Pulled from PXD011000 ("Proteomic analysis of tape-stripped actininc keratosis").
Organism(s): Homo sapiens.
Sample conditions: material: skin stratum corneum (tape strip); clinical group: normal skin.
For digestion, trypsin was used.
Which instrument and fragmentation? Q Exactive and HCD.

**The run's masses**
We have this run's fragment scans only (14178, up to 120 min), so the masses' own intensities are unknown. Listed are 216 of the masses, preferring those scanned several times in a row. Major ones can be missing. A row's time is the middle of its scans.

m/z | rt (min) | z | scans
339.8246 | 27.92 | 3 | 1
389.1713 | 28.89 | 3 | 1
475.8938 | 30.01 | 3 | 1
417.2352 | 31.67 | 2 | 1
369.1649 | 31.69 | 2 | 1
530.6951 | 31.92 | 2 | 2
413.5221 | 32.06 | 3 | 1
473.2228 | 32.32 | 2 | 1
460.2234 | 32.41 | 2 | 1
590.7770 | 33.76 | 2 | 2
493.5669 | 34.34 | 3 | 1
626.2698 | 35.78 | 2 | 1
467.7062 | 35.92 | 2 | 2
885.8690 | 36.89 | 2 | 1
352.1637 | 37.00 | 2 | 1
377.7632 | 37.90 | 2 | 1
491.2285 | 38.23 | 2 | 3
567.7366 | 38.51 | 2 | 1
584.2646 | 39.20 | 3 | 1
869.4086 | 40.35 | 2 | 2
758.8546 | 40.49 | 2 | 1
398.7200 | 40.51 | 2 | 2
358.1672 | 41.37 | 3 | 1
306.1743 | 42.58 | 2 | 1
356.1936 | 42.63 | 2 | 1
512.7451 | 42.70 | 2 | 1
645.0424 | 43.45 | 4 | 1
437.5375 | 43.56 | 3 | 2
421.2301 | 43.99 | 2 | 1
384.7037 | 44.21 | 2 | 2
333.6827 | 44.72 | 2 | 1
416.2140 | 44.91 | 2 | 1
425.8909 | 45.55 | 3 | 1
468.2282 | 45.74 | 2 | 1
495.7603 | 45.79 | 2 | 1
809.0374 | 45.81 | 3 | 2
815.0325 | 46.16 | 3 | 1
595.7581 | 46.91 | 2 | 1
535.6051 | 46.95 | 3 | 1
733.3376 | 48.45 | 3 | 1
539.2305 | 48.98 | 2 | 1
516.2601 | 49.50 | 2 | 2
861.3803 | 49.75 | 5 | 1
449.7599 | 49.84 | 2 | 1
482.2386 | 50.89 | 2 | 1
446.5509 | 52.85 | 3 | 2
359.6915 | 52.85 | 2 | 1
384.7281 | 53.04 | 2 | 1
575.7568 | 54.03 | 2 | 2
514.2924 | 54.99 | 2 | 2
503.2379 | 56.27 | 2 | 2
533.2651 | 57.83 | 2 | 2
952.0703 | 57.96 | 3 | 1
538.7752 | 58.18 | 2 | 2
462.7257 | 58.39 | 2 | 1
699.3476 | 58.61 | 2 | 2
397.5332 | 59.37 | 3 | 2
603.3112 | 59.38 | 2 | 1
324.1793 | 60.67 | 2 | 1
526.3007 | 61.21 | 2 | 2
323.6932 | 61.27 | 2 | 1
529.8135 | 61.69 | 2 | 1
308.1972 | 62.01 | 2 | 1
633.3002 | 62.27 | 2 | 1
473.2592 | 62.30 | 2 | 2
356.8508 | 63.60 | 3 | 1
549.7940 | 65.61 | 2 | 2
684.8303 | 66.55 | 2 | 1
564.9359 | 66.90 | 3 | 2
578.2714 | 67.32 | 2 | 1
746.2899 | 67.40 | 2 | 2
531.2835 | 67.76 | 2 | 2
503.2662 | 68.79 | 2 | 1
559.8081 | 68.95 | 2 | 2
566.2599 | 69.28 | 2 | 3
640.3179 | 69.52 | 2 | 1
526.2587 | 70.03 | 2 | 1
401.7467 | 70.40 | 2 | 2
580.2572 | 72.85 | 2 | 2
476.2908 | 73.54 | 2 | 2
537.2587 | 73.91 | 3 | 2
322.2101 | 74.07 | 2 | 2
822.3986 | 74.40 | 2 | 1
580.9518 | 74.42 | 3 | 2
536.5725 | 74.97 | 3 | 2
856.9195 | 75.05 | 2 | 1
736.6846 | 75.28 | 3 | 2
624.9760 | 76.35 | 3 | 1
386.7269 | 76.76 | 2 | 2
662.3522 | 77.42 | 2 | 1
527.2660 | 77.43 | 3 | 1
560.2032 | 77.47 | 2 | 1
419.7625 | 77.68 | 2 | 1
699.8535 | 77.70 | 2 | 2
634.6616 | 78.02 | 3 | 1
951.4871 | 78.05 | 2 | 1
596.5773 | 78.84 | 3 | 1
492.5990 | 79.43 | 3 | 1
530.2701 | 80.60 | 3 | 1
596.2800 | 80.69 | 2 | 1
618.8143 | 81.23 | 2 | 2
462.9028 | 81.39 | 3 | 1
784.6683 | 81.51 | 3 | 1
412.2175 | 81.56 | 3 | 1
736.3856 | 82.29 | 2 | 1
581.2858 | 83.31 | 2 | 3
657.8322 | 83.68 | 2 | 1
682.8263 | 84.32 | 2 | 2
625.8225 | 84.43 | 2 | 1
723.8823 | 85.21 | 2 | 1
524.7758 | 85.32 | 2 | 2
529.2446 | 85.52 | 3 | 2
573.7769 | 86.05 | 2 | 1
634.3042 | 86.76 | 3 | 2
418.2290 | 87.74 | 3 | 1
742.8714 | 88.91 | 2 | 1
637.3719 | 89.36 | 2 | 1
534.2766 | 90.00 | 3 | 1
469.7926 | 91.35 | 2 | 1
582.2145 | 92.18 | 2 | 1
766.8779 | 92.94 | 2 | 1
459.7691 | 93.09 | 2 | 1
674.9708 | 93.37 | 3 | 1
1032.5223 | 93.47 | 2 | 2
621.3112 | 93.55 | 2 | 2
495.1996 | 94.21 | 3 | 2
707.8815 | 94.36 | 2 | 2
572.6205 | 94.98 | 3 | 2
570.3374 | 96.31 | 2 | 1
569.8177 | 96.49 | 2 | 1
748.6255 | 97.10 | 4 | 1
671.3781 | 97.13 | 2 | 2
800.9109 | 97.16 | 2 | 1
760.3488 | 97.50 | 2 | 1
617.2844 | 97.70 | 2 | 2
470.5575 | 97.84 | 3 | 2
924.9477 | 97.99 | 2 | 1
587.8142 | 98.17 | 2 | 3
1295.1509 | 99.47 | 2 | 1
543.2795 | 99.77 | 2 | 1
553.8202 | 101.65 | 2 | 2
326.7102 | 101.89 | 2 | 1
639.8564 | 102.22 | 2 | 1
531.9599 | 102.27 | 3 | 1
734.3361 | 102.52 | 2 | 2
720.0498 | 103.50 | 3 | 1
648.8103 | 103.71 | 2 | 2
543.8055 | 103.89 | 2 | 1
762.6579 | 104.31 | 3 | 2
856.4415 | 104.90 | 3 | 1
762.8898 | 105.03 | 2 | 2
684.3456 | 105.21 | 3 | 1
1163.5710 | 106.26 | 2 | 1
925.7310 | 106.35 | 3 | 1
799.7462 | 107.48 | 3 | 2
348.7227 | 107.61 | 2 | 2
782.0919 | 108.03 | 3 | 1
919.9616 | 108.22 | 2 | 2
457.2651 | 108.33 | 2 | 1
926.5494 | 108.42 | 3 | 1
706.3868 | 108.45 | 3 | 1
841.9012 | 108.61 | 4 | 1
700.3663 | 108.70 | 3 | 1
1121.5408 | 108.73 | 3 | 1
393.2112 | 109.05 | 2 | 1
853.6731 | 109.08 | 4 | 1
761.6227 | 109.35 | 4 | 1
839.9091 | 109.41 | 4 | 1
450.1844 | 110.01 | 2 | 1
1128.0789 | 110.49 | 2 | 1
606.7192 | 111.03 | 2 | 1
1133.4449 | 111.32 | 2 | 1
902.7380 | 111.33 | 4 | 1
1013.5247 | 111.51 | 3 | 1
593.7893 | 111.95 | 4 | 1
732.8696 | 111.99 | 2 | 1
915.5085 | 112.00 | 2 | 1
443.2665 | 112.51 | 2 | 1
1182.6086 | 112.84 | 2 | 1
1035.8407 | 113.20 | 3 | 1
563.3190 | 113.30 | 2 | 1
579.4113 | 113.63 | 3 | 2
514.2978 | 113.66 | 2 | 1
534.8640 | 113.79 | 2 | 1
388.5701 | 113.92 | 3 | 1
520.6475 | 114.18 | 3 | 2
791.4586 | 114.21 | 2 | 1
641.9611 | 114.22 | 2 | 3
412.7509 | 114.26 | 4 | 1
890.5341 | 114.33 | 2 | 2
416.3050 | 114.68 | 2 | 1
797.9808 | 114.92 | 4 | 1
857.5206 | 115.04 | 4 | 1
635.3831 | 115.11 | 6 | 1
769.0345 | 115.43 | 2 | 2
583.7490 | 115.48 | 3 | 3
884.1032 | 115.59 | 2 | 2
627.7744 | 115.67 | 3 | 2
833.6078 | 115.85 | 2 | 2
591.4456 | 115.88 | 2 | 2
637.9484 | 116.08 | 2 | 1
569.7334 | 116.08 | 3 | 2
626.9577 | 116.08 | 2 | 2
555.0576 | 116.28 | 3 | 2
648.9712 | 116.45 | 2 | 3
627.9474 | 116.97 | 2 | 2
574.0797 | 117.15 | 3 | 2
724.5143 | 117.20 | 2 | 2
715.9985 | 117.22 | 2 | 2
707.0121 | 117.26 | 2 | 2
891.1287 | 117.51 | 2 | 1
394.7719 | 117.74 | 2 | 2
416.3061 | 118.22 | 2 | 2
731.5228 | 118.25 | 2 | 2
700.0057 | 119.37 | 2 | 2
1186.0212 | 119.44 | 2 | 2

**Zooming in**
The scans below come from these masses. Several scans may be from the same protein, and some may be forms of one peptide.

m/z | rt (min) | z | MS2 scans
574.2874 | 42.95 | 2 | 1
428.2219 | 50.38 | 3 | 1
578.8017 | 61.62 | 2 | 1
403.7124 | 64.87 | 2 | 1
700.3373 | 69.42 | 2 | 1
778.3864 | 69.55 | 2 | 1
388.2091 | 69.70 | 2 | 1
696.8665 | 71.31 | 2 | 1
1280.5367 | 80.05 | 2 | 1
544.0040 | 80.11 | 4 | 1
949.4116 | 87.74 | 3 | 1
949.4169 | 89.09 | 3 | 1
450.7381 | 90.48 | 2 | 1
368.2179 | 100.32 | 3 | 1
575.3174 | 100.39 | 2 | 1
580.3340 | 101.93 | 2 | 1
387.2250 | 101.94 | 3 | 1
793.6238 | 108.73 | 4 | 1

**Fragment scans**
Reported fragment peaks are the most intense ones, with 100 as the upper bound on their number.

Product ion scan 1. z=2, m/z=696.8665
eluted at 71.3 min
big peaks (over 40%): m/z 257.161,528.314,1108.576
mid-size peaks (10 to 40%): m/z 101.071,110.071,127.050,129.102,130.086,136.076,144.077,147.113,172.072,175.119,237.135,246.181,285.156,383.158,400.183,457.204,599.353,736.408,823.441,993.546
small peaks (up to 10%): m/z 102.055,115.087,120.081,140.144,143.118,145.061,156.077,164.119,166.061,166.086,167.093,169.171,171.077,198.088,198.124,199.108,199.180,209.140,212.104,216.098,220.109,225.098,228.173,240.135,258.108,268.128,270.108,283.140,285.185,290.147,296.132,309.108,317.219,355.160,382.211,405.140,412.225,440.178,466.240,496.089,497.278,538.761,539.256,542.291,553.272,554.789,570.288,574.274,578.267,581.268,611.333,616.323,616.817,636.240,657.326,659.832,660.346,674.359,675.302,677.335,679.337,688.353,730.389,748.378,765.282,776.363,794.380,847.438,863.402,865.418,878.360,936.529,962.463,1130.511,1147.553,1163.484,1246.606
Best hit: [+57.0215]-NLDGISHAPNAVK
Est. probability: 55%
Other possibilities: none
Source protein: Gamma-glutamyl hydrolase (GGH, Q92820), if the peptide is right
Peak annotations:
110.071 H immonium
129.102 y_1-H2O
130.086 y_1-NH3
144.077 a_1
147.113 y_1
172.072 b_1
212.104 int PN
225.098 int SH
228.173 y_2-H2O
246.181 y_2
257.161 a_2
268.128 b_2-NH3
283.140 int APN
285.156 b_2
317.219 y_3
382.211 int PNAV
383.158 b_3-NH3
400.183 b_3
412.225 y_8++
440.178 b_4-NH3
457.204 b_4
497.278 y_10++
528.314 y_5
538.761 b_10++
542.291 a_5
554.789 y_11++
570.288 b_5
574.274 b_11++
599.353 y_6
611.333 y_12++
657.326 b_6
688.353 p-NH3++
736.408 y_7
776.363 b_7-H2O
794.380 b_7
823.441 y_8
865.418 b_8
936.529 y_9
962.463 b_9
993.546 y_10
1108.576 y_11
1147.553 b_11
1246.606 b_12

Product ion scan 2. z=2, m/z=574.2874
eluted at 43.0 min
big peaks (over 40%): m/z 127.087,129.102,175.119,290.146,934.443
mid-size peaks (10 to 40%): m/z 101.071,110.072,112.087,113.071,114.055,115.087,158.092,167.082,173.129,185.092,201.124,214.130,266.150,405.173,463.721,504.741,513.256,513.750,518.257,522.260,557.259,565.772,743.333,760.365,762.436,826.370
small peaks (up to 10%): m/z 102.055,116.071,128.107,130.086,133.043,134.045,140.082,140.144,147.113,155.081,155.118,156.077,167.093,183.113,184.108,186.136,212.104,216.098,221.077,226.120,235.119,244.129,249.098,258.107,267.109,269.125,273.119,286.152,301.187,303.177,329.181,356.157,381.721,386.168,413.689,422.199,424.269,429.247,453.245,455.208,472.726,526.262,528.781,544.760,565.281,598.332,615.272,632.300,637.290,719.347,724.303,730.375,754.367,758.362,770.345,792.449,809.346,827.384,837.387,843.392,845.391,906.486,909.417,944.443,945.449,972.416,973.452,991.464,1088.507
Best hit: [+57.0215]-RPISSC[+57.0215]SQR
Est. probability: 80%
Other possibilities: none
Source protein: Keratinocyte proline-rich protein (KPRP, Q5T749) (or a close relative), if the peptide is right
Peak annotations:
101.071 Q immonium
112.087 R-NH3 immonium
133.043 C(cam) immonium
158.092 y_1-NH3
175.119 y_1
186.136 a_1
214.130 b_1
267.109 y_4-NH3++
286.152 y_2-NH3
303.177 y_2
424.269 b_3
565.281 p-H2O++
565.772 p-NH3++
598.332 b_5
724.303 y_6
758.362 b_6
827.384 b_7-H2O
837.387 y_7
845.391 b_7
934.443 y_8
973.452 b_8

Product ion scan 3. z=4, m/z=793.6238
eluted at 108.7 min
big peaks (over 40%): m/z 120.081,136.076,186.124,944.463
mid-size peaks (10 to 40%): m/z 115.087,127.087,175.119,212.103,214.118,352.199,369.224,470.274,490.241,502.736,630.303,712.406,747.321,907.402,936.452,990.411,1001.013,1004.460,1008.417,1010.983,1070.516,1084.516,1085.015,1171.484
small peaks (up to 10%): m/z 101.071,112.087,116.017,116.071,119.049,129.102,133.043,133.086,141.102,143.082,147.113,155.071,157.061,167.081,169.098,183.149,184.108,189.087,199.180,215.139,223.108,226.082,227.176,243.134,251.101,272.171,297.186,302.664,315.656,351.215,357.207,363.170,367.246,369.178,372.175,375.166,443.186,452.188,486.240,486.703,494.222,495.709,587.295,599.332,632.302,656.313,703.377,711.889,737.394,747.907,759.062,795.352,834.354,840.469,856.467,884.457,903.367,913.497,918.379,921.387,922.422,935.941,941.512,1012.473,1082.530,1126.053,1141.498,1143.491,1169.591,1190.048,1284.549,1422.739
Best hit: [+57.0215]-RFEPC[+57.0215]SSSYLPLRPSEGFPNYC[+57.0215]TPPR
Est. probability: 50%
Other possibilities: RFE[+57.0215]PC[+57.0215]SSSYLPLRPSEGFPNYC[+57.0215]TPPR (15%)
Source protein: Keratinocyte proline-rich protein (KPRP, Q5T749) (or a close relative), if the peptide is right
Peak annotations for the first candidate:
112.087 R-NH3 immonium
120.081 F immonium
133.043 C(cam) immonium
136.076 Y immonium
175.119 y_1
184.108 int PN-CO
212.103 int PN
223.108 int SY-CO
251.101 int SY
272.171 y_2
315.656 y_5++
351.215 y_3-H2O
352.199 y_3-NH3
367.246 int PLR
369.224 y_3
375.166 int PNY
452.188 b_7-H2O++
470.274 y_4
490.241 b_3
494.222 y_8-NH3++
495.709 b_8-H2O++
502.736 y_8++
587.295 b_4
630.303 y_5
747.321 b_5
834.354 b_6
903.367 b_7-H2O
907.402 y_7
921.387 b_7
935.941 y_16-NH3++
944.463 y_16++
990.411 b_8-H2O
1001.013 y_17++
1004.460 y_8
1008.417 b_8
1010.983 b_17++
1082.530 y_18++
1084.516 b_18++
1085.015 b_18++ iso1
1126.053 y_19++
1143.491 a_9
1171.484 b_9
1190.048 b_20++

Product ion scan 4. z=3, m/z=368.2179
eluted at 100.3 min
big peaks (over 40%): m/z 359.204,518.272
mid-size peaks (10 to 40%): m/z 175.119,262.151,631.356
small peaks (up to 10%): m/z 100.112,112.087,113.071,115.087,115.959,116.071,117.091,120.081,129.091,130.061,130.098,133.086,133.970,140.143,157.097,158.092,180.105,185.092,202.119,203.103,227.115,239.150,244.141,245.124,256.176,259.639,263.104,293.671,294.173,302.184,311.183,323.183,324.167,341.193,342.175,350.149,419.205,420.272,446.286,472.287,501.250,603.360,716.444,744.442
Best hit: VRFDILPSR
Est. probability: 99%
Other possibilities: none
Source protein: Protein-glutamine gamma-glutamyltransferase E (TGM3, Q08188)
Peak annotations:
112.087 R-NH3 immonium
120.081 b_2-NH3++
157.097 int PS-CO
158.092 y_1-NH3
175.119 y_1
180.105 y_3++
185.092 int PS
239.150 b_2-NH3
244.141 y_2-H2O
245.124 y_2-NH3
256.176 b_2
259.639 b_4++
262.151 y_2
263.104 int FD
341.193 y_3-H2O
342.175 y_3-NH3
359.204 y_3
419.205 int RFD
472.287 y_4
501.250 b_4-NH3
518.272 b_4
603.360 a_5
631.356 b_5
716.444 a_6
744.442 b_6

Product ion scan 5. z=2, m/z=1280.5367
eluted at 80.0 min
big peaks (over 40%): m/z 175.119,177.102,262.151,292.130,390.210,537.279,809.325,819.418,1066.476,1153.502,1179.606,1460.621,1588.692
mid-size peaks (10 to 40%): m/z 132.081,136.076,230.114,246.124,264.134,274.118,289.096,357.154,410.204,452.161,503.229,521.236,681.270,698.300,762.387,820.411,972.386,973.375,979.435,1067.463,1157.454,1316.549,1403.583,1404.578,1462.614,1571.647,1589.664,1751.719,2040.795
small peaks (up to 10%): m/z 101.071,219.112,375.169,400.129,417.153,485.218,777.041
Best hit: [+57.0215]-FSTQC[+57.0215]QYQGSYSSC[+57.0215]GPQFQSR
Est. probability: 75%
Other possibilities: none
Source protein: Keratinocyte proline-rich protein (KPRP, Q5T749) (or a close relative), if the peptide is right
Peak annotations:
101.071 Q immonium
136.076 Y immonium
175.119 y_1
177.102 a_1
230.114 int TQ
262.151 y_2
264.134 a_2
274.118 b_2-H2O
289.096 int QC[+57.0215]
292.130 b_2
375.169 b_3-H2O
390.210 y_3
417.153 int QC[+57.0215]Q
452.161 int C[+57.0215]QY
503.229 b_4-H2O
521.236 b_4
537.279 y_4
681.270 b_5
762.387 y_6
809.325 b_6
819.418 y_7
972.386 b_7
979.435 y_8
1066.476 y_9
1153.502 y_10
1157.454 b_9
1316.549 y_11
1403.583 y_12
1460.621 y_13
1571.647 y_14-NH3
1588.692 y_14
1751.719 y_15

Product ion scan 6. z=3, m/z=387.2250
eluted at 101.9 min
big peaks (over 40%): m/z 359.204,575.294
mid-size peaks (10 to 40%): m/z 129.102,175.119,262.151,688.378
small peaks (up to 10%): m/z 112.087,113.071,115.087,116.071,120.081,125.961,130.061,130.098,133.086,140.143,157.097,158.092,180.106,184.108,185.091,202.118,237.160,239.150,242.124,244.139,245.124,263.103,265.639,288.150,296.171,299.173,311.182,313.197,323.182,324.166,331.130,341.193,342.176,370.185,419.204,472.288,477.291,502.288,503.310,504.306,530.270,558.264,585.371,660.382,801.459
Relative to scan 4, the neutral mass is about 57.02 Da heavier. Recurring here: scan 4's y_1, y_2, y_3, y_3++ and y_4. Shifted by that mass, divided by the ion's charge: scan 4's b_2 to 313.197, b_4 to 575.294, b_4++ to 288.150, b_5 to 688.378, b_6 to 801.459.
Best hit: [+57.0215]-VRFDILPSR
Est. probability: 90%
Other possibilities: none
Source protein: Protein-glutamine gamma-glutamyltransferase E (TGM3, Q08188)
Peak annotations:
112.087 R-NH3 immonium
120.081 F immonium
129.102 a_1
157.097 b_1
158.092 y_1-NH3
175.119 y_1
180.106 y_3++
185.091 int PS
244.139 y_2-H2O
245.124 y_2-NH3
262.151 y_2
263.103 int FD
288.150 b_4++
296.171 b_2-NH3
313.197 b_2
341.193 y_3-H2O
342.176 y_3-NH3
359.204 y_3
419.204 int RFD
472.288 y_4
502.288 y_8++
558.264 b_4-NH3
575.294 b_4
585.371 y_5
660.382 a_5
688.378 b_5
801.459 b_6

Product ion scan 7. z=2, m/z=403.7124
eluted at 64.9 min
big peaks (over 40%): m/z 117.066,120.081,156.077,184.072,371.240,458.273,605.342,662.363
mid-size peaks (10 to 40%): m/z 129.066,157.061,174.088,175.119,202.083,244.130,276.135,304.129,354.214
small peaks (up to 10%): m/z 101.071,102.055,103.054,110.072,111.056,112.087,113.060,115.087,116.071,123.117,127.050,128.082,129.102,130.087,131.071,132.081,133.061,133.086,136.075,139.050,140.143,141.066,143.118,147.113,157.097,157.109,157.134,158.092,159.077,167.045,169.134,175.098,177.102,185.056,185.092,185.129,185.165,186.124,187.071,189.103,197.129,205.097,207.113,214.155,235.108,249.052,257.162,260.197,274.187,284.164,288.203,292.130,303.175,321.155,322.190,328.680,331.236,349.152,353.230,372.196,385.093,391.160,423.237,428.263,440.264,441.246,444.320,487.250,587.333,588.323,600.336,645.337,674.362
Best hit: [+57.0215]-SGFSPVR
Est. probability: 90%
Other possibilities: none
Source protein: Protein-glutamine gamma-glutamyltransferase E (TGM3, Q08188)
Peak annotations:
112.087 R-NH3 immonium
117.066 a_1
120.081 F immonium
157.097 int SP-CO
157.109 y_1-H2O
158.092 y_1-NH3
169.134 int PV-CO
174.088 a_2
175.119 y_1
177.102 int GF-CO
184.072 b_2-H2O
185.092 int SP
197.129 int PV
202.083 b_2
205.097 int GF
207.113 int FS-CO
235.108 int FS
257.162 y_2-NH3
274.187 y_2
292.130 int GFS
303.175 y_5++
321.155 a_3
349.152 b_3
353.230 y_3-H2O
354.214 y_3-NH3
371.240 y_3
440.264 y_4-H2O
441.246 y_4-NH3
458.273 y_4
587.333 y_5-H2O
605.342 y_5
645.337 y_6-NH3
662.363 y_6

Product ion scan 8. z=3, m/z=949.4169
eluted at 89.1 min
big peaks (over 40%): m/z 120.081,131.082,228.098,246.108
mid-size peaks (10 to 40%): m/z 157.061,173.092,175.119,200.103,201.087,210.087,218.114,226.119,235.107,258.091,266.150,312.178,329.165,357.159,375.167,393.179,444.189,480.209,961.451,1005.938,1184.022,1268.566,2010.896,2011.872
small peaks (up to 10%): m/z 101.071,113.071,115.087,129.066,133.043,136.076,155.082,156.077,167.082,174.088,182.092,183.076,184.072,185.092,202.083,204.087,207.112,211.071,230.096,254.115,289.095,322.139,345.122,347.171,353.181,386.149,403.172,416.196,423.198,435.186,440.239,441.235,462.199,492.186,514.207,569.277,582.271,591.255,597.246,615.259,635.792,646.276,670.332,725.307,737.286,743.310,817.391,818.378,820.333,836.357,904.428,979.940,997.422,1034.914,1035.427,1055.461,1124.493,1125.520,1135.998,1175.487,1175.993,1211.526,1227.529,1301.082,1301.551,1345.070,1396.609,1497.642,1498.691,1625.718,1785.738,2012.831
Best hit: [+57.0215]-TSFSPC[+57.0215]VPQC[+57.0215]QTQGSYGSFTEQHR
Est. probability: 75%
Other possibilities: none
Source protein: Keratinocyte proline-rich protein (KPRP, Q5T749) (or a close relative), if the peptide is right
Peak annotations:
101.071 Q immonium
120.081 F immonium
131.082 a_1
133.043 C(cam) immonium
136.076 Y immonium
167.082 int SP-H2O
175.119 y_1
185.092 int SP
207.112 int SF-CO
218.114 a_2
226.119 int PQ
228.098 b_2-H2O
230.096 int PC[+57.0215]-CO
235.107 int SF
246.108 b_2
258.091 int PC[+57.0215]
289.095 int QC[+57.0215]
312.178 y_2
322.139 int SFS
345.122 int SPC[+57.0215]
357.159 int PC[+57.0215]V
375.167 b_3-H2O
386.149 int PQC[+57.0215]
393.179 b_3
440.239 y_3
444.189 int SPC[+57.0215]V
462.199 b_4-H2O
480.209 b_4
514.207 int PQC[+57.0215]Q
569.277 y_4
582.271 int PC[+57.0215]VPQ
615.259 int PQC[+57.0215]QT
670.332 y_5
737.286 b_6
743.310 int PQC[+57.0215]QTQ
817.391 y_6
836.357 b_7
904.428 y_7
961.451 y_8
997.422 y_17-NH3++
1005.938 y_17++
1055.461 y_18++
1124.493 y_9
1175.487 y_20-NH3++
1175.993 y_20-NH3++ iso1
1184.022 y_20++
1211.526 y_10
1227.529 y_21++
1268.566 y_11
1301.082 y_22++
1396.609 y_12
1625.718 y_14
1785.738 y_15
2010.896 y_17
2012.831 b_18-NH3

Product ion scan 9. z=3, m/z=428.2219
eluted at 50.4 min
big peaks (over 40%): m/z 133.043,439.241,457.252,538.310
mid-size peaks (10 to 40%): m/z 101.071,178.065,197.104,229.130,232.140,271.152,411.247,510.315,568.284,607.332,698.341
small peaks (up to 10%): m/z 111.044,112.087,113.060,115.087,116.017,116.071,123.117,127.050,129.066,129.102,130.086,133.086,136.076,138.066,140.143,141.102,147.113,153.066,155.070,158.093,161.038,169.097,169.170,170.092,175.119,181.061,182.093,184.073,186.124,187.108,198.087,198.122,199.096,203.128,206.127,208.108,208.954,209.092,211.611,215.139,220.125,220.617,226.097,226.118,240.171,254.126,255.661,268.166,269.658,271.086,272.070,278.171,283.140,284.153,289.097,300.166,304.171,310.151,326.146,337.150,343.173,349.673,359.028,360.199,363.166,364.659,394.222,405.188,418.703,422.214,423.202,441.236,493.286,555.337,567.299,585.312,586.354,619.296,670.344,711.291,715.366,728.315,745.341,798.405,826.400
Best hit: [+57.0215]-GRPAVC[+57.0215]QPQGR
Est. probability: 70%
Other possibilities: none
Source protein: Keratinocyte proline-rich protein (KPRP, Q5T749) (or a close relative), if the peptide is right
Peak annotations:
101.071 Q immonium
112.087 R-NH3 immonium
133.043 C(cam) immonium
141.102 int PA-CO
158.093 y_1-NH3
169.097 int PA
175.119 y_1
198.122 int QP-CO
211.611 b_4-NH3++
220.125 b_4++
220.617 y_4-NH3++
226.118 int QP
229.130 y_4++
232.140 y_2
254.126 b_2-NH3
268.166 int PAV
269.658 b_5++
271.152 b_2
283.140 int PQG
289.097 int C[+57.0215]Q
343.173 y_3-NH3
349.673 b_6++
360.199 y_3
364.659 y_6-NH3++
405.188 b_7-NH3++
411.247 a_4
422.214 p-H2O+++
439.241 b_4
457.252 y_4
510.315 a_5
538.310 b_5
568.284 y_5-NH3
585.312 y_5
670.344 a_6
698.341 b_6
728.315 y_6-NH3
745.341 y_6
798.405 a_7
826.400 b_7

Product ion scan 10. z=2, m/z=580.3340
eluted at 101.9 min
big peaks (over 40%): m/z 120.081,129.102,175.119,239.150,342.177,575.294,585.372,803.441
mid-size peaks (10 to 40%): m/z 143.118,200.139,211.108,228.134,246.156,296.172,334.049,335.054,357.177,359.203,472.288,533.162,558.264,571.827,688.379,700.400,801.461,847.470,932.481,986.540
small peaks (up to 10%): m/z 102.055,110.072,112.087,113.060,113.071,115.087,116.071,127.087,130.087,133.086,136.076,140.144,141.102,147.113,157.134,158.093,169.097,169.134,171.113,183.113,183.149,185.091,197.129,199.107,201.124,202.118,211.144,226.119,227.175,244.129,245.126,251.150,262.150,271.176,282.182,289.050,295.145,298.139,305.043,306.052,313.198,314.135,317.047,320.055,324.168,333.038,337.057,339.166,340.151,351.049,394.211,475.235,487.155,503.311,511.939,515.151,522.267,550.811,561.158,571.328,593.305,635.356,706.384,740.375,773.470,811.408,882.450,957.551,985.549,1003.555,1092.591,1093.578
Same neutral mass as scan 6, at another charge and at about the same time. Shared peaks include scan 6's b_4, b_5, b_6, y_1, y_2, y_3, y_4 and y_5.
Best hit: [+57.0215]-VRFDILPSR
Est. probability: 70%
Other possibilities: none
Source protein: Protein-glutamine gamma-glutamyltransferase E (TGM3, Q08188), if the peptide is right
Peak annotations:
112.087 R-NH3 immonium
120.081 F immonium
129.102 a_1
158.093 y_1-NH3
175.119 y_1
183.149 int LP-CO
185.091 int PS
211.144 int LP
227.175 int IL
228.134 y_4-NH3++
245.126 y_2-NH3
262.150 y_2
296.172 b_2-NH3
313.198 b_2
342.177 y_3-NH3
359.203 y_3
472.288 y_4
558.264 b_4-NH3
571.328 p-H2O++
575.294 b_4
585.372 y_5
688.379 b_5
700.400 y_6
773.470 a_6
801.461 b_6
847.470 y_7
957.551 a_8
985.549 b_8
986.540 y_8-NH3

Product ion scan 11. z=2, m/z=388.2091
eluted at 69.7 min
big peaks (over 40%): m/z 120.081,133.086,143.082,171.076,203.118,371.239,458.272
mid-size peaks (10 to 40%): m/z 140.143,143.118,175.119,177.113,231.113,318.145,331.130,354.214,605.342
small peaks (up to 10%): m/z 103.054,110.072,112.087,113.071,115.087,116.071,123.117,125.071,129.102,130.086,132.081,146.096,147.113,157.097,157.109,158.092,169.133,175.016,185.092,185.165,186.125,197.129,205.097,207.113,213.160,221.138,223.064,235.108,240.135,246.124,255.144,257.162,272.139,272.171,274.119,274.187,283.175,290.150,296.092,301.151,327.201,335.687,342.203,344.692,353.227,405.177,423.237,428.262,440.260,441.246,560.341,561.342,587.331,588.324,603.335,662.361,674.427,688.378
Compared with scan 7, the neutral mass is about 31.01 Da lighter. The peaks in common include scan 7's y_1, y_2, y_3, y_4, y_5 and y_6. Moved by the same mass: scan 7's b_2 to 171.076, b_3 to 318.145.
Best hit: [+26.0157]-SGFSPVR
Est. probability: 85%
Other possibilities: none
Source protein: Protein-glutamine gamma-glutamyltransferase E (TGM3, Q08188)
Peak annotations:
112.087 R-NH3 immonium
120.081 F immonium
143.082 a_2
157.097 int SP-CO
157.109 y_1-H2O
158.092 y_1-NH3
169.133 int PV-CO
171.076 b_2
175.119 y_1
185.092 int SP
197.129 int PV
205.097 int GF
207.113 int FS-CO
235.108 int FS
257.162 y_2-NH3
274.187 y_2
290.150 a_3
318.145 b_3
353.227 y_3-H2O
354.214 y_3-NH3
371.239 y_3
405.177 b_4
440.260 y_4-H2O
441.246 y_4-NH3
458.272 y_4
587.331 y_5-H2O
605.342 y_5
662.361 y_6

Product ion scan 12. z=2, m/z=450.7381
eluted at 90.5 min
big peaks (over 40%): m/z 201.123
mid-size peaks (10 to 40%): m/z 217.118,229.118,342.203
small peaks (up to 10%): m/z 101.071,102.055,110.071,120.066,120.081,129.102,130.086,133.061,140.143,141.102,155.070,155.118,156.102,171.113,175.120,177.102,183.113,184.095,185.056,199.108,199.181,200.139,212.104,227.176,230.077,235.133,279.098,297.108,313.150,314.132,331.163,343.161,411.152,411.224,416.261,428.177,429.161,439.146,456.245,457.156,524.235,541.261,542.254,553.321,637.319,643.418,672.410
Best hit: DIILDNPT
Est. probability: 98%
Other possibilities: none
Source protein: Protein-glutamine gamma-glutamyltransferase E (TGM3, Q08188)
Peak annotations:
102.055 y_1-H2O
120.066 y_1
199.108 y_2-H2O
199.181 int II-CO
201.123 a_2
212.104 int NP
217.118 y_2
227.176 int II
229.118 b_2
230.077 int DN
313.150 y_3-H2O
314.132 y_3-NH3
331.163 y_3
342.203 b_3
343.161 int LDN
428.177 y_4-H2O
429.161 y_4-NH3
456.245 int ILDN
541.261 y_5-H2O

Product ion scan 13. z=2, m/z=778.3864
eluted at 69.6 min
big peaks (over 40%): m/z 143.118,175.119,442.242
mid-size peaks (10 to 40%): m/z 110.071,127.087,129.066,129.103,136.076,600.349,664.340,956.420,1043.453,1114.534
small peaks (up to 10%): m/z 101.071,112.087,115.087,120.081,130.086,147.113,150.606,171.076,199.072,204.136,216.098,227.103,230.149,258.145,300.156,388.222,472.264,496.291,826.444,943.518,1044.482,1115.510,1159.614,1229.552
Best hit: [+57.0215]-RLDQC[+57.0215]PESPLQR
Est. probability: 70%
Other possibilities: none
Source protein: Keratinocyte proline-rich protein (KPRP, Q5T749) (or a close relative), if the peptide is right
Peak annotations:
101.071 Q immonium
112.087 R-NH3 immonium
175.119 y_1
227.103 int PE
442.242 b_3
496.291 y_4-NH3
600.349 y_5
826.444 y_7
956.420 b_7
1043.453 b_8
1114.534 y_9
1229.552 y_10

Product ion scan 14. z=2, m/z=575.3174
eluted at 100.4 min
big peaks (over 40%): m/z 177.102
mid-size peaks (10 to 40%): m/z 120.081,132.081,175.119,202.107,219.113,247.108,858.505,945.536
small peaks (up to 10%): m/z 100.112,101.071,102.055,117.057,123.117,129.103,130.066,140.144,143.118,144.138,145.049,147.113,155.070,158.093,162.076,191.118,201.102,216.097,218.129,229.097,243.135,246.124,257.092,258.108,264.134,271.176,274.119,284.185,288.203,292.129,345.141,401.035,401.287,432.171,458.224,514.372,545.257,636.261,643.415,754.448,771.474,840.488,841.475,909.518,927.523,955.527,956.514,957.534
Best hit: [+57.0215]-FSSQELILR
Est. probability: 85%
Other possibilities: none
Source protein: Protein-glutamine gamma-glutamyltransferase E (TGM3, Q08188)
Peak annotations:
101.071 Q immonium
102.055 E immonium
120.081 F immonium
158.093 y_1-NH3
175.119 y_1
177.102 a_1
216.097 int SQ
243.135 int EL
258.108 int QE
264.134 a_2
271.176 y_2-NH3
274.119 b_2-H2O
288.203 y_2
292.129 b_2
345.141 int SQE
401.287 y_3
432.171 int SSQE
458.224 int SQEL
514.372 y_4
636.261 b_5
643.415 y_5
754.448 y_6-NH3
771.474 y_6
840.488 y_7-H2O
841.475 y_7-NH3
858.505 y_7
927.523 y_8-H2O
945.536 y_8

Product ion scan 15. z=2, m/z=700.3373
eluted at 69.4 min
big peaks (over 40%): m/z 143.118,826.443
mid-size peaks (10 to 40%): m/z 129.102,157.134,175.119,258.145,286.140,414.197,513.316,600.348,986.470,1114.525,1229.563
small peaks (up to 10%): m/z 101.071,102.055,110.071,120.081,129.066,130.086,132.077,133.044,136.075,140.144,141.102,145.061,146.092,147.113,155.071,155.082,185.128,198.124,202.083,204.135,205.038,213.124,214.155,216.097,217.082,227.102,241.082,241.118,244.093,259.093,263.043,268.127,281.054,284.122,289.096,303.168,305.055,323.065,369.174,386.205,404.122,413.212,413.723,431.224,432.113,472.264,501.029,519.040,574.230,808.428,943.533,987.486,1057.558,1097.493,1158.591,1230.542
Best hit: [+57.0215]-LDQC[+57.0215]PESPLQR
Est. probability: 85%
Other possibilities: none
Source protein: Keratinocyte proline-rich protein (KPRP, Q5T749) (or a close relative)
Peak annotations:
101.071 Q immonium
102.055 E immonium
133.044 C(cam) immonium
143.118 a_1
175.119 y_1
216.097 int DQ-CO
217.082 int ES
227.102 int PE
244.093 int DQ
258.145 a_2
268.127 b_2-H2O
286.140 b_2
289.096 int QC[+57.0215]
386.205 a_3
404.122 int DQC[+57.0215]
413.723 y_7++
414.197 b_3
513.316 y_4
574.230 b_4
600.348 y_5
808.428 y_7-H2O
826.443 y_7
986.470 y_8
1097.493 b_9
1114.525 y_9
1229.563 y_10

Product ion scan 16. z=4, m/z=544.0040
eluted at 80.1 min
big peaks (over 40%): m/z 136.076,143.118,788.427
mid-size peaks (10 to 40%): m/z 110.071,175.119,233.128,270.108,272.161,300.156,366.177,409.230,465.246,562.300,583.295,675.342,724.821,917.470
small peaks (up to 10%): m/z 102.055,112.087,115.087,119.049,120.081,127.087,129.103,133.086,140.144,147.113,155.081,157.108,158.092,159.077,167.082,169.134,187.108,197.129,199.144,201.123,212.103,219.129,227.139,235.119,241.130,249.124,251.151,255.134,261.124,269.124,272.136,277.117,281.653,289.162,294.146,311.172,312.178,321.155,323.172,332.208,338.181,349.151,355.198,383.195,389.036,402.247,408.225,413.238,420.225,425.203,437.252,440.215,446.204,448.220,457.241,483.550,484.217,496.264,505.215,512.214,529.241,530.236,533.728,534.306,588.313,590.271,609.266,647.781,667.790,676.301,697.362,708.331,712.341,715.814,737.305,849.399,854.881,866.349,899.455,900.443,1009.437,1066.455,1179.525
Best hit: GPNPVPYPGDLGC[+57.0215]HESSPHR
Est. probability: 99%
Other possibilities: none
Source protein: Keratinocyte proline-rich protein (KPRP, Q5T749) (or a close relative)
Peak annotations:
102.055 E immonium
110.071 H immonium
112.087 R-NH3 immonium
127.087 a_2
136.076 Y immonium
155.081 b_2
157.108 y_1-H2O
158.092 y_1-NH3
169.134 int PV-CO
175.119 y_1
197.129 int PV
212.103 int PN
233.128 int PY-CO
235.119 int PH
241.130 a_3
261.124 int PY
269.124 b_3
270.108 int PGD
311.172 int NPV
312.178 y_2
338.181 a_4
349.151 b_4-NH3
366.177 b_4
383.195 int PGDL
408.225 int PNPV
409.230 y_3
425.203 y_7++
437.252 a_5
440.215 int PGDLG
448.220 b_5-NH3
465.246 b_5
483.550 y_13+++
496.264 y_4
505.215 y_8++
533.728 y_9++
534.306 a_6
562.300 b_6
583.295 y_5
590.271 y_10++
647.781 y_11++
667.790 y_12-NH3++
676.301 y_12++
708.331 b_7-NH3
712.341 y_6
715.814 y_13-H2O++
724.821 y_13++
849.399 y_7
854.881 y_15++
1009.437 y_8
1066.455 y_9
1179.525 y_10

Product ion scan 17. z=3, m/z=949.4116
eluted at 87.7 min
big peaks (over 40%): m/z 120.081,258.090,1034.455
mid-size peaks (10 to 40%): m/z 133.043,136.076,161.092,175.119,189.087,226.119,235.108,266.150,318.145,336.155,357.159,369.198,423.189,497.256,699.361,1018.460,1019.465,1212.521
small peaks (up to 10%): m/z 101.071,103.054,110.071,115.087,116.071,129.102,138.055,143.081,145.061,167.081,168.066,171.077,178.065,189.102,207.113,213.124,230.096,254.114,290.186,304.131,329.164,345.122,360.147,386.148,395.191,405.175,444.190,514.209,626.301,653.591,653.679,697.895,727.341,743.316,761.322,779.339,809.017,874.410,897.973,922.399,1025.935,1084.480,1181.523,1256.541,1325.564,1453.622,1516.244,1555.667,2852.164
Best hit: TSFSPC[+57.0215]VPQC[+57.0215]QTQGSYGSFTEQH[+57.0215]R
Est. probability: 90%
Other possibilities: none
Source protein: Keratinocyte proline-rich protein (KPRP, Q5T749) (or a close relative)
Peak annotations:
101.071 Q immonium
110.071 H immonium
120.081 F immonium
133.043 C(cam) immonium
136.076 Y immonium
145.061 int GS
161.092 a_2
171.077 b_2-H2O
175.119 y_1
189.087 b_2
207.113 int SF-CO
226.119 int PQ
230.096 int PC[+57.0215]-CO
235.108 int SF
258.090 int PC[+57.0215]
318.145 b_3-H2O
336.155 b_3
345.122 int SPC[+57.0215]
357.159 int PC[+57.0215]V
369.198 y_2
386.148 int PQC[+57.0215]
395.191 a_4
405.175 b_4-H2O
423.189 b_4
444.190 int SPC[+57.0215]V
497.256 y_3
514.209 int PQC[+57.0215]Q
626.301 y_4
727.341 y_5
743.316 int PQC[+57.0215]QTQ
761.322 b_7-H2O
779.339 b_7
874.410 y_6
1018.460 y_8
1019.465 y_8 iso1
1025.935 y_17-NH3++
1034.455 y_17++
1181.523 y_9
1212.521 y_20++
1325.564 y_11
1453.622 y_12

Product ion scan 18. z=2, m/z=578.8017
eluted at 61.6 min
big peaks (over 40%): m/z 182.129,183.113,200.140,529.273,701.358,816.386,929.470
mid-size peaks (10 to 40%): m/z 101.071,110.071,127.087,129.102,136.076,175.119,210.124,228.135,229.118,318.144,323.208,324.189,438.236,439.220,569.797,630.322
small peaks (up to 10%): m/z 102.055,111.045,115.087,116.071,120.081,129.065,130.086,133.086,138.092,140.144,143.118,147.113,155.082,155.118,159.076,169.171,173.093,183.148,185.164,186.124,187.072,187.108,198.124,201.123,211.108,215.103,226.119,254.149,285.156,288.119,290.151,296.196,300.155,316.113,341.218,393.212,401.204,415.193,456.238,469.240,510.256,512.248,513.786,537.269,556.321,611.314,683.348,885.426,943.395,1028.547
Best hit: QVLDATPQER
Est. probability: 99%
Other possibilities: none
Source protein: Protein-glutamine gamma-glutamyltransferase E (TGM3, Q08188)
Peak annotations:
101.071 a_1
102.055 E immonium
155.082 int AT-H2O
159.076 int DA-CO
173.093 int AT
175.119 y_1
187.072 int DA
198.124 int PQ-CO
200.140 a_2
201.123 int LD-CO
210.124 b_2-H2O
211.108 b_2-NH3
226.119 int PQ
228.135 b_2
229.118 int LD
288.119 int DAT
300.155 int LDA
323.208 b_3-H2O
324.189 b_3-NH3
341.218 b_3
401.204 int LDAT
415.193 y_3-NH3
438.236 b_4-H2O
439.220 b_4-NH3
510.256 b_5-NH3
512.248 y_4-NH3
529.273 y_4
569.797 p-H2O++
630.322 y_5
683.348 y_6-H2O
701.358 y_6
816.386 y_7
929.470 y_8
1028.547 y_9

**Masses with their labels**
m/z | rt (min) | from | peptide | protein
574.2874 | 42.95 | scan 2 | [+57.0215]-RPISSC[+57.0215]SQR (uncertain) | KPRP (or a close relative), if the peptide is right
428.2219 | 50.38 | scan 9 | [+57.0215]-GRPAVC[+57.0215]QPQGR (uncertain) | KPRP (or a close relative), if the peptide is right
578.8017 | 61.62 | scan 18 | QVLDATPQER | TGM3
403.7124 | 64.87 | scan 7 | [+57.0215]-SGFSPVR | TGM3
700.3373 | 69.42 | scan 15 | [+57.0215]-LDQC[+57.0215]PESPLQR | KPRP (or a close relative)
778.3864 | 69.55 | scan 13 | [+57.0215]-RLDQC[+57.0215]PESPLQR (uncertain) | KPRP (or a close relative), if the peptide is right
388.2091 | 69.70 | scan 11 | [+26.0157]-SGFSPVR | TGM3
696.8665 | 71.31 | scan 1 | [+57.0215]-NLDGISHAPNAVK (uncertain) | GGH, if the peptide is right
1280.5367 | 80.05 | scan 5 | [+57.0215]-FSTQC[+57.0215]QYQGSYSSC[+57.0215]GPQFQSR (uncertain) | KPRP (or a close relative), if the peptide is right
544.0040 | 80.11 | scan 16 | GPNPVPYPGDLGC[+57.0215]HESSPHR | KPRP (or a close relative)
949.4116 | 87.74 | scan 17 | TSFSPC[+57.0215]VPQC[+57.0215]QTQGSYGSFTEQH[+57.0215]R | KPRP (or a close relative)
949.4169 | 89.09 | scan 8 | [+57.0215]-TSFSPC[+57.0215]VPQC[+57.0215]QTQGSYGSFTEQHR (uncertain) | KPRP (or a close relative), if the peptide is right
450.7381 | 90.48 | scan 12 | DIILDNPT | TGM3
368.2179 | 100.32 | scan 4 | VRFDILPSR | TGM3
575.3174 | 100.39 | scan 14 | [+57.0215]-FSSQELILR | TGM3
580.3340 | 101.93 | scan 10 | [+57.0215]-VRFDILPSR (uncertain) | TGM3, if the peptide is right
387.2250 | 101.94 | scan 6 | [+57.0215]-VRFDILPSR | TGM3
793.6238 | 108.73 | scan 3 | [+57.0215]-RFEPC[+57.0215]SSSYLPLRPSEGFPNYC[+57.0215]TPPR (only a guess) | KPRP (or a close relative), if the peptide is right

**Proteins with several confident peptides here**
- Scans 4, 6, 7, 11, 12, 14 and 18: 5 peptides of Protein-glutamine gamma-glutamyltransferase E (TGM3, Q08188). These scans cover residues 25-33, 263-269, 351-360, 589-596 and 657-665 of its 693 residues. Scan 10 may belong here too.
- Scans 15, 16 and 17: 3 peptides of Keratinocyte proline-rich protein (KPRP, Q5T749). These scans cover residues 225-248, 388-398 and 503-522 of its 579 residues. Scans 2, 3, 5, 8, 9 and 13 may belong here too.